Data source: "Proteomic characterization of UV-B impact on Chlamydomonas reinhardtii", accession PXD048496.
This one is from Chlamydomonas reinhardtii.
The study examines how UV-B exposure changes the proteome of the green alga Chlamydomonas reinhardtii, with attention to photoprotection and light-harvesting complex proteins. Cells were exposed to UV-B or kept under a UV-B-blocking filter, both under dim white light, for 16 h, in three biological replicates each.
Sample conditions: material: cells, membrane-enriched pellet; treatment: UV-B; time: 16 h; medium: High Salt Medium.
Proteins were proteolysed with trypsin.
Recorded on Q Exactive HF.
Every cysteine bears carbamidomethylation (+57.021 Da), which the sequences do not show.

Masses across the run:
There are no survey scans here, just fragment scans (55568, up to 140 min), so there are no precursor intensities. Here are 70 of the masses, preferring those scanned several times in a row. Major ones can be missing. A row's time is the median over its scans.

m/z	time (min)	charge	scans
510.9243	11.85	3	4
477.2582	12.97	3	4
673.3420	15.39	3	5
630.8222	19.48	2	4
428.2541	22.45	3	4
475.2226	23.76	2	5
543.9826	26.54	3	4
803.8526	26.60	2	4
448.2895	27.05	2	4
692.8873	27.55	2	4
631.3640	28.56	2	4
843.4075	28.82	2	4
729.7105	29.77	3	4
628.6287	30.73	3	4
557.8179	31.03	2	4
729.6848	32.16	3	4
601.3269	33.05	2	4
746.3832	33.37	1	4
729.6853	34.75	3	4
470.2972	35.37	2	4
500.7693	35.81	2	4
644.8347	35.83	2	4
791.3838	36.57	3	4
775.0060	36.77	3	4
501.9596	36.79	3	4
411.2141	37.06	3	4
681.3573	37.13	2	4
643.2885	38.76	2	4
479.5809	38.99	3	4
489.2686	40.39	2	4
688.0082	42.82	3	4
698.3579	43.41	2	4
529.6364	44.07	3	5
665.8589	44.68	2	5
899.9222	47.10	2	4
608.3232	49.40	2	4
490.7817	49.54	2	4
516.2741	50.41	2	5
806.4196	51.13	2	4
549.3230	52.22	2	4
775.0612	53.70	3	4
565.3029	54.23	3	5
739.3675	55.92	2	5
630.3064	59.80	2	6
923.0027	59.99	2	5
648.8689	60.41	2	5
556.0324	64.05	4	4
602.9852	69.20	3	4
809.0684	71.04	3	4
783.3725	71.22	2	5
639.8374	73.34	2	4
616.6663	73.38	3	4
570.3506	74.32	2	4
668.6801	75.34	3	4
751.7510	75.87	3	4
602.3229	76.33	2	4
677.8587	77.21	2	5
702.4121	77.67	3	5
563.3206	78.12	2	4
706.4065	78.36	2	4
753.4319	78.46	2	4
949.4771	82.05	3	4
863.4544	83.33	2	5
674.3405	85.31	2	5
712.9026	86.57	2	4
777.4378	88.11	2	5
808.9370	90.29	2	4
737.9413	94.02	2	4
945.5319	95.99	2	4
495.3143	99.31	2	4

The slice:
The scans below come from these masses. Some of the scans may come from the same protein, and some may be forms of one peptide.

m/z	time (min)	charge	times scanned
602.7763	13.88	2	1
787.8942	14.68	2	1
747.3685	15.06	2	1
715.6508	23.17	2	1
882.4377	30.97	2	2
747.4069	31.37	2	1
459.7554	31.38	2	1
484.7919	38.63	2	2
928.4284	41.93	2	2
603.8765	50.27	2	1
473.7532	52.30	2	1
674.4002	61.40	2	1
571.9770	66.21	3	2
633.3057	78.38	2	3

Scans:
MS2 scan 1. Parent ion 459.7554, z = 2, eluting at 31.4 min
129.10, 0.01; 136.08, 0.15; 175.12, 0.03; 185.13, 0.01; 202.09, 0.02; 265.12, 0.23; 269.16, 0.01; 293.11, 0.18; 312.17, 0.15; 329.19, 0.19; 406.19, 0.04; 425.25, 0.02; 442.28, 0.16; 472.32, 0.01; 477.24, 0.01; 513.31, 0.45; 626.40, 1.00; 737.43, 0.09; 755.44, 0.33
Candidate peptides: {"YELALPGR": 0.99}
From: Cytochrome c oxidase subunit 1 (COX1, P08681)
Fragment matches: 136.08 immonium Y; 175.12 y1; 185.13 int(LA); 265.12 a2; 293.11 b2; 312.17 y3-NH3; 329.19 y3; 406.19 b3; 425.25 y4-NH3; 442.28 y4; 477.24 b4; 513.31 y5; 626.40 y6; 737.43 y7-H2O; 755.44 y7

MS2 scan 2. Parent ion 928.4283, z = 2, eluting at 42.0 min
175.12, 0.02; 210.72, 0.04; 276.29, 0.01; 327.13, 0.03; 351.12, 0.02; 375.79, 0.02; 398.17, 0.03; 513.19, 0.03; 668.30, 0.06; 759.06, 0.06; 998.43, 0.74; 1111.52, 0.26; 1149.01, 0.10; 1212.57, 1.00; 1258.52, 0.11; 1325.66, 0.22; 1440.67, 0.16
Candidate peptides: {"ETNADITIGCIAYGSDR": 0.90}
From: Glucose-1-phosphate adenylyltransferase (CHLRE_13g567950v5, A0A2K3CZF3)
Fragment matches: 175.12 y1; 327.13 b3-H2O; 398.17 b4-H2O; 513.19 b5-H2O; 668.30 y6; 998.43 y9; 1111.52 y10; 1212.57 y11; 1325.66 y12; 1440.67 y13

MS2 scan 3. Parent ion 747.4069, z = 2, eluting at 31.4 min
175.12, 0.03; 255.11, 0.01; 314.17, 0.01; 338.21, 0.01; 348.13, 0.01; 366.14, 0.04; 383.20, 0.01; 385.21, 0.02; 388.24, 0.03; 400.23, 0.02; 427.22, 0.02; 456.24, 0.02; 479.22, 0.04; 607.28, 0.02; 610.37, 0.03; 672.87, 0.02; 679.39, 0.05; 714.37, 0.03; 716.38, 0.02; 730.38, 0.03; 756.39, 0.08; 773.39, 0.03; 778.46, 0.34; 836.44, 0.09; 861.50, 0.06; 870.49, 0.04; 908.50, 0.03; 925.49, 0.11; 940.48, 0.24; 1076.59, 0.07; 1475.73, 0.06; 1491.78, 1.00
Candidate peptides: {"ALEAAIM[Oxidation]PAPLPQR": 0.90}
From: ARID domain-containing protein (CHLRE_12g508050v5, A0A2K3D2T6)
Fragment matches: 175.12 y1; 314.17 b3; 383.20 y3-NH3; 385.21 b4; 400.23 y3; 456.24 b5; 610.37 y5; 778.46 y7; 861.50 y8-CH4SO; 925.49 y8; 1076.59 b11-H2O

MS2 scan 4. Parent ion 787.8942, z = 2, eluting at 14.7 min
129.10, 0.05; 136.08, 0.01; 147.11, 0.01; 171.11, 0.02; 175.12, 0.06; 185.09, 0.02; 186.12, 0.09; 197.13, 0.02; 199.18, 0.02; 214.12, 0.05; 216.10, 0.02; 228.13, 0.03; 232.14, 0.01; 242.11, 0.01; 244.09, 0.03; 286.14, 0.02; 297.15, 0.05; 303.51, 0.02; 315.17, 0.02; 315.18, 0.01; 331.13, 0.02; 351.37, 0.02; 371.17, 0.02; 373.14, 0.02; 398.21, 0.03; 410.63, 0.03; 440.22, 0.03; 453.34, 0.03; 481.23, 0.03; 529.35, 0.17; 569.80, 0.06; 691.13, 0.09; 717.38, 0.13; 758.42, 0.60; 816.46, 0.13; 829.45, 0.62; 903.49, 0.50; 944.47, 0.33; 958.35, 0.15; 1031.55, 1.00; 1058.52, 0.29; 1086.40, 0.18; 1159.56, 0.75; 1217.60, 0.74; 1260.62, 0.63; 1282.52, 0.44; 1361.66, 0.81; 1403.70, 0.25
Candidate peptides: {"NVTTTNDAGGDAALVR": 0.99}
From: FACT complex subunit (CHLRE_12g540076v5, A0A2K3D701)
Fragment matches: 175.12 y1; 186.12 a2; 214.12 b2; 216.10 int(TN); 244.09 int(DAG); 297.15 b3-H2O; 315.17 b3; 398.21 b4-H2O; 529.35 y5; 758.42 y8; 829.45 y9; 944.47 y10; 1058.52 y11; 1159.56 y12; 1260.62 y13; 1361.66 y14

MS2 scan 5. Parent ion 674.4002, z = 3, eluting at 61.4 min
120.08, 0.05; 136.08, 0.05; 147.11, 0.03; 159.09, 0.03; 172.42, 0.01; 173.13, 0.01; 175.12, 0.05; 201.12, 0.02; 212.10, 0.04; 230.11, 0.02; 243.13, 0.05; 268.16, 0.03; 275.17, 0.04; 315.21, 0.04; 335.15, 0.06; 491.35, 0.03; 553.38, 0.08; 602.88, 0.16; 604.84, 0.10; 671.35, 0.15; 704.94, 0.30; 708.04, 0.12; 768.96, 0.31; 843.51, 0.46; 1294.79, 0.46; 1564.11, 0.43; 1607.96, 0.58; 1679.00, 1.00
Candidate peptides: {"ASALAAELGLTRPQVVAVVR": 0.90}
From: Uncharacterized protein (CHLRE_17g744897v5, A0A2K3CS08)
Fragment matches: 175.12 y1; 212.10 b3-H2O; 230.11 b3; 243.13 int(EL); 768.96 y14^2; 1294.79 y12; 1607.96 y15; 1679.00 y16

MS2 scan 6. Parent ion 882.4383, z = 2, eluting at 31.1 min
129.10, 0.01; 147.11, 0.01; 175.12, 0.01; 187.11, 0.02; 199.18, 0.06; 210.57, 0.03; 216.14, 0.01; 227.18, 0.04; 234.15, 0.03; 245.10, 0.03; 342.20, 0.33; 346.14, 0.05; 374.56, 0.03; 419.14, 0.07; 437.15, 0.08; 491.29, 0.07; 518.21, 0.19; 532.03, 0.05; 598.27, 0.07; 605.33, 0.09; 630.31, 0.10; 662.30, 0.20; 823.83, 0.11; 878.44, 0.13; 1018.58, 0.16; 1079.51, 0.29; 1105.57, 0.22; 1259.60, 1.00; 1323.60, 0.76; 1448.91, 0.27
Candidate peptides: {"LIDVPM[Oxidation]SNCINSGISK": 0.99}
From: Glucose-1-phosphate adenylyltransferase (CHLRE_13g567950v5, A0A2K3CZF3)
Fragment matches: 129.10 y1-H2O; 147.11 y1; 199.18 a2; 216.14 y2-H2O; 227.18 b2; 234.15 y2; 245.10 int(PM[Oxidation]); 342.20 b3; 491.29 y5; 605.33 y6; 630.31 y12-CH4SO^2; 662.30 y12^2; 878.44 y8; 1079.51 y10; 1259.60 y12-CH4SO; 1323.60 y12

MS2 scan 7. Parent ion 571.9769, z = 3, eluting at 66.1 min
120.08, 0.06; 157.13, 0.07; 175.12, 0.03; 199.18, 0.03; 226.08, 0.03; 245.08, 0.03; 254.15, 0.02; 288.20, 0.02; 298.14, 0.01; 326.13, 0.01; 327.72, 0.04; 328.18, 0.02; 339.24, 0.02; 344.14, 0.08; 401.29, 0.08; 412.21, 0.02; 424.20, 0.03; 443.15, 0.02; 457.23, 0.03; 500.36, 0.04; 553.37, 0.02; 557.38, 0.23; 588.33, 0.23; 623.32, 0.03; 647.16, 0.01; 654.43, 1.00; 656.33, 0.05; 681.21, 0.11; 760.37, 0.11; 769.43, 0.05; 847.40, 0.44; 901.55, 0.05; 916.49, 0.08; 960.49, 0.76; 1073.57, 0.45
Candidate peptides: {"AIEDVLILSGDHLYR": 0.90}
From: Glucose-1-phosphate adenylyltransferase (CHLRE_13g567950v5, A0A2K3CZF3)
Fragment matches: 157.13 a2; 175.12 y1; 245.08 int(ED); 326.13 int(EDV-H2O); 344.14 int(EDV); 424.20 y7^2; 457.23 int(IEDV); 588.33 y4; 623.32 b12-H2O^2; 760.37 y6; 847.40 y7; 960.49 y8; 1073.57 y9

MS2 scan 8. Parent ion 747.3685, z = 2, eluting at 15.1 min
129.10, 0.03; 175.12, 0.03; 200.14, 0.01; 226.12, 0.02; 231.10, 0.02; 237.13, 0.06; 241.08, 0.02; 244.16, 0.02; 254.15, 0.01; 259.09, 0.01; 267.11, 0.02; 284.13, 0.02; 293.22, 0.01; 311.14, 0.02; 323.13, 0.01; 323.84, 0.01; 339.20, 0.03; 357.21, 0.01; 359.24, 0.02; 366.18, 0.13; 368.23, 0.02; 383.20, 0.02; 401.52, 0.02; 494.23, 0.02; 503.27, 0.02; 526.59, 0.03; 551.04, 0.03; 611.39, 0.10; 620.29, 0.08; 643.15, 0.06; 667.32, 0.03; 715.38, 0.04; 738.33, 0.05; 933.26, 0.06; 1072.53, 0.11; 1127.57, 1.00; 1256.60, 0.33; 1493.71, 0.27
Candidate peptides: {"VHEPGEVAEADLAR selected as M+1": 0.30}
From: ARID domain-containing protein (CHLRE_12g508050v5, A0A2K3D2T6), if the peptide is right
Fragment matches: 175.12 y1; 237.13 b2; 267.11 int(HE); 284.13 int(EPG); 359.24 y3; 366.18 b3; 620.29 y12-NH3^2; 1127.57 y11; 1256.60 y12

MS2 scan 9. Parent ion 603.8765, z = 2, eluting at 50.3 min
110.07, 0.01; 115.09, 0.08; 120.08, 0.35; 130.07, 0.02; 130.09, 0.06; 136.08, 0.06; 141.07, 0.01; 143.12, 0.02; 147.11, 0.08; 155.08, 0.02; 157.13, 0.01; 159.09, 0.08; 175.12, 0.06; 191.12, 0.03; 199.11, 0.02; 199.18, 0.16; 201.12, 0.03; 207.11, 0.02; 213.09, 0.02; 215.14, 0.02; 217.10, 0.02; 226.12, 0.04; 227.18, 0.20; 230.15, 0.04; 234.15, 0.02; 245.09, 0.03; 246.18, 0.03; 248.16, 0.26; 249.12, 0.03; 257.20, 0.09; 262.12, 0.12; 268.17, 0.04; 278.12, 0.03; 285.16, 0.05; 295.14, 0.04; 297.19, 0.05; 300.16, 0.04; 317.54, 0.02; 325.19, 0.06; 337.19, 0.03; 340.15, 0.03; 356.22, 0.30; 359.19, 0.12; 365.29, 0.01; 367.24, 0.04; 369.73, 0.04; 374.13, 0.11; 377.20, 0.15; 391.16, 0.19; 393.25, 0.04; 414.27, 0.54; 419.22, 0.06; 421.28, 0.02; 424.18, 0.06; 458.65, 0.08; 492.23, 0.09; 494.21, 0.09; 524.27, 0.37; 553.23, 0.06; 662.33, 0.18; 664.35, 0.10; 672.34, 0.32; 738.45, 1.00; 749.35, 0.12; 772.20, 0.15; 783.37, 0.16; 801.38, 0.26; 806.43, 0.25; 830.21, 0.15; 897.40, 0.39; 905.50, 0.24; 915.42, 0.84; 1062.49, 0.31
Candidate peptides: {"LLEIPGAVPAVK": 0.99}
From: ARID domain-containing protein (CHLRE_12g508050v5, A0A2K3D2T6)
Fragment matches: 130.09 y1-NH3; 147.11 y1; 199.18 a2; 226.12 int(PGA); 227.18 b2; 246.18 y2; 268.17 int(IPG); 325.19 int(PGAV); 356.22 b3; 369.73 y8^2; 414.27 y4; 738.45 y8

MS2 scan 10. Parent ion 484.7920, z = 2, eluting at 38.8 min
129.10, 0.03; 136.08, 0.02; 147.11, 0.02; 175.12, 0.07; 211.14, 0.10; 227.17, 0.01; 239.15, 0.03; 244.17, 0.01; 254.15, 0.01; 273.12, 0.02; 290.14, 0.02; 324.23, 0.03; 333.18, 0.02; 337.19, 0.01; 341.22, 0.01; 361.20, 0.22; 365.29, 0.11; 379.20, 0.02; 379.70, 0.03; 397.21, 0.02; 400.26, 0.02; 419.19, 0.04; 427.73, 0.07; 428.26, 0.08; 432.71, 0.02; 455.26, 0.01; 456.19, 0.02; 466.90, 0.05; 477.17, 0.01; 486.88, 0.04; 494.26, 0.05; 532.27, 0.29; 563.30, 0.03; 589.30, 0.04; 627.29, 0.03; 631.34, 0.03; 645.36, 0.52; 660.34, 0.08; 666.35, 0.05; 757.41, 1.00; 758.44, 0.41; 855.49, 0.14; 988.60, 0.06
Candidate peptides: {"LPLIIEDR": 0.99}
From: ARID domain-containing protein (CHLRE_12g508050v5, A0A2K3D2T6)
Fragment matches: 175.12 y1; 211.14 b2; 227.17 int(LI); 273.12 y2-NH3; 290.14 y2; 324.23 b3; 419.19 y3; 428.26 y7^2; 532.27 y4; 645.36 y5; 758.44 y6; 855.49 y7

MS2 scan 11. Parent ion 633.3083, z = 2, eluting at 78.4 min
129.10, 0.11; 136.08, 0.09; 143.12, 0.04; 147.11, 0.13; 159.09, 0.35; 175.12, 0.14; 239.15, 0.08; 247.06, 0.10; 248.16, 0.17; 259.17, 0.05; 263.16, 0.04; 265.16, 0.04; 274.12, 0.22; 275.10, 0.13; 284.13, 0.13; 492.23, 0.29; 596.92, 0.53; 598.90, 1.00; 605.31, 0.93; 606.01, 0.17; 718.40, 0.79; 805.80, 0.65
Candidate peptides: {"[Gln->pyro-Glu]-QYSWLLEDTK": 0.99}
From: Glucose-1-phosphate adenylyltransferase (CHLRE_13g567950v5, A0A2K3CZF3)
Fragment matches: 129.10 y1-H2O; 136.08 immonium Y; 147.11 y1; 159.09 immonium W; 248.16 y2; 274.12 int(SW); 275.10 b2; 492.23 y4; 605.31 y5; 718.40 y6

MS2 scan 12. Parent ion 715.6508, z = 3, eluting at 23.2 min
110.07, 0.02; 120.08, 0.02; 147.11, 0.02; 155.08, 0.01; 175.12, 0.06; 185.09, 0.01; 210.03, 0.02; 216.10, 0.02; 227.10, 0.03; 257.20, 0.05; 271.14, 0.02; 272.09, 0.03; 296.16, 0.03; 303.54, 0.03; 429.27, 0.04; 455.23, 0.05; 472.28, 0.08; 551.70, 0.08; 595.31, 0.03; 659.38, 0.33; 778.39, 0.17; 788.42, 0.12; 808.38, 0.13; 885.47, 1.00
Candidate peptides: {"EALEDDPECSNPETQALAR": 0.60}
From: ARID domain-containing protein (CHLRE_12g508050v5, A0A2K3D2T6), if the peptide is right
Fragment matches: 175.12 y1; 227.10 int(PE); 296.16 b3-H2O; 659.38 y6; 788.42 y7; 885.47 y8

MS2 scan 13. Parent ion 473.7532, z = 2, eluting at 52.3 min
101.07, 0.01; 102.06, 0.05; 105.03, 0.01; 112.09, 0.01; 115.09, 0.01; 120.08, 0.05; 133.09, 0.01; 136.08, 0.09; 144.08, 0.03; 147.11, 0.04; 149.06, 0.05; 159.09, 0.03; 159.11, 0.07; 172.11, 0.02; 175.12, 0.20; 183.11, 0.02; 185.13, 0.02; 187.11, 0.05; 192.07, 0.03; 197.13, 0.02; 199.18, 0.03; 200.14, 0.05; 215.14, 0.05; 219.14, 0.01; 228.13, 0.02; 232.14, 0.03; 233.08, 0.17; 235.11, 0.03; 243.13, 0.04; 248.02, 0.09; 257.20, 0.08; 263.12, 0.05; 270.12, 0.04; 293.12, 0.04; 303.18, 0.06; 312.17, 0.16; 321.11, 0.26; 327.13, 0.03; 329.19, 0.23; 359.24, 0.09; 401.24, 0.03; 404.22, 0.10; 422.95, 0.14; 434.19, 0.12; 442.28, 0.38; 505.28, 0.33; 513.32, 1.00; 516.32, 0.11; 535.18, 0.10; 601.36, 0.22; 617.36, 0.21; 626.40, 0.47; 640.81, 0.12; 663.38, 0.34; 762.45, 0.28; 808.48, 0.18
Against scan 1, the neutral mass is about 28.00 Da heavier. Recurring here: scan 1's y1, y3, y4, y5 and y6. Moved by the same mass: that scan's b2 to 321.11, b3 to 434.19.
Candidate peptides: {"[Formyl]-YELALPGR": 0.90}
From: Cytochrome c oxidase subunit 1 (COX1, P08681)
Fragment matches: 102.06 immonium E; 112.09 immonium R-NH3; 136.08 immonium Y; 175.12 y1; 185.13 int(LA); 192.07 b1; 215.14 int(EL-CO); 232.14 y2; 243.13 int(EL); 293.12 a2; 312.17 y3-NH3; 321.11 b2; 329.19 y3; 434.19 b3; 442.28 y4; 513.32 y5; 626.40 y6

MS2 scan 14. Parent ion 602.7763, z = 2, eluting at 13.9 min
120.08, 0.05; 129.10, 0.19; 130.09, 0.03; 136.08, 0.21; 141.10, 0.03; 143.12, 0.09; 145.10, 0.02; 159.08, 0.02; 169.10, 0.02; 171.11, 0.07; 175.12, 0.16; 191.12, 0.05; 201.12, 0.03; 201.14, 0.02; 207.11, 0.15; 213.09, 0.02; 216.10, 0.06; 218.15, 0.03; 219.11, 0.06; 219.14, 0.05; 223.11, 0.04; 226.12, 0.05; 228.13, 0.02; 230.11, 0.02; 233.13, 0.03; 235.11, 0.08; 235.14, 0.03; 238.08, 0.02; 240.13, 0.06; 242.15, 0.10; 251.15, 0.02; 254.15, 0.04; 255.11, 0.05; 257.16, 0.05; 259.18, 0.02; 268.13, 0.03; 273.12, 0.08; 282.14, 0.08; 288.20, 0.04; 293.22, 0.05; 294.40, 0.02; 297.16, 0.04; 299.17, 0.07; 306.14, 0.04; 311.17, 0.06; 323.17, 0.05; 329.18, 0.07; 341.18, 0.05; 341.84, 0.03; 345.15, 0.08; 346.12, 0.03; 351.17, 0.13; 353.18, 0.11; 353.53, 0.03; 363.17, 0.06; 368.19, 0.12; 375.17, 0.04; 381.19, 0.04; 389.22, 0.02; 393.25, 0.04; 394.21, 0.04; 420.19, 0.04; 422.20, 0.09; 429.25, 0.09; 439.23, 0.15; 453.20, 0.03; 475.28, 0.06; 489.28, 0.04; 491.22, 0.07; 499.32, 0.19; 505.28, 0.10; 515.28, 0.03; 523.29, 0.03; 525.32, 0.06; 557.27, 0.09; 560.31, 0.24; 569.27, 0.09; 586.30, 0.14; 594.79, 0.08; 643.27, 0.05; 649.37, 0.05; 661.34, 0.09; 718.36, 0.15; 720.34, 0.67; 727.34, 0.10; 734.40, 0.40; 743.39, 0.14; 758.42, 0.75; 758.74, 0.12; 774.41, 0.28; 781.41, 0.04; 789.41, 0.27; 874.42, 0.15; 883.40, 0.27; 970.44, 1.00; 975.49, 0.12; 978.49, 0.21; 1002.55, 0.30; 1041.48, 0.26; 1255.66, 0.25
Candidate peptides: {"YASYCANISR": 0.99}
From: FACT complex subunit (CHLRE_12g540076v5, A0A2K3D701)
Fragment matches: 136.08 immonium Y; 175.12 y1; 207.11 a2; 235.11 b2; 299.17 int(ANI); 346.12 int(CAN); 489.28 y4; 560.31 y5; 720.34 y6; 883.40 y7; 970.44 y8; 1041.48 y9

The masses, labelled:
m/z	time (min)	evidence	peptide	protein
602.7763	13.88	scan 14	YASYCANISR	FACT complex subunit (A0A2K3D701)
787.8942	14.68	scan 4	NVTTTNDAGGDAALVR	FACT complex subunit (A0A2K3D701)
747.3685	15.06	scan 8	VHEPGEVAEADLAR selected as M+1 (only a guess)	ARID domain-containing protein (A0A2K3D2T6), if the peptide is right
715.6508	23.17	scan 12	EALEDDPECSNPETQALAR (uncertain)	ARID domain-containing protein (A0A2K3D2T6), if the peptide is right
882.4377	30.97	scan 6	LIDVPM[Oxidation]SNCINSGISK	Glucose-1-phosphate adenylyltransferase (A0A2K3CZF3)
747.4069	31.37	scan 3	ALEAAIM[Oxidation]PAPLPQR	ARID domain-containing protein (A0A2K3D2T6)
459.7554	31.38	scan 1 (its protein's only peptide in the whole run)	YELALPGR	COX1 (rests on one peptide)
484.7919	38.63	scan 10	LPLIIEDR	ARID domain-containing protein (A0A2K3D2T6)
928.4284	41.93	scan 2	ETNADITIGCIAYGSDR	Glucose-1-phosphate adenylyltransferase (A0A2K3CZF3)
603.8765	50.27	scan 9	LLEIPGAVPAVK	ARID domain-containing protein (A0A2K3D2T6)
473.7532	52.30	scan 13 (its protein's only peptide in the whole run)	[Formyl]-YELALPGR	COX1 (rests on one peptide)
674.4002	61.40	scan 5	ASALAAELGLTRPQVVAVVR	Uncharacterized protein (A0A2K3CS08)
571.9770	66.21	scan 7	AIEDVLILSGDHLYR	Glucose-1-phosphate adenylyltransferase (A0A2K3CZF3)
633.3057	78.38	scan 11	[Gln->pyro-Glu]-QYSWLLEDTK	Glucose-1-phosphate adenylyltransferase (A0A2K3CZF3)

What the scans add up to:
- Scans 2, 6, 7 and 11: 4 peptides of Glucose-1-phosphate adenylyltransferase (CHLRE_13g567950v5, A0A2K3CZF3). These scans cover residues 112-127, 185-194, 197-211 and 223-239 of its 512 residues.
- Scans 3, 9 and 10: 3 peptides of ARID domain-containing protein (CHLRE_12g508050v5, A0A2K3D2T6). These scans cover residues 426-439, 792-799 and 1591-1602 of its 1663 residues. Scans 8 and 12 may belong here too.
- Scans 4 and 14: 2 peptides of FACT complex subunit (CHLRE_12g540076v5, A0A2K3D701). These scans cover residues 283-292 and 589-604 of its 1085 residues.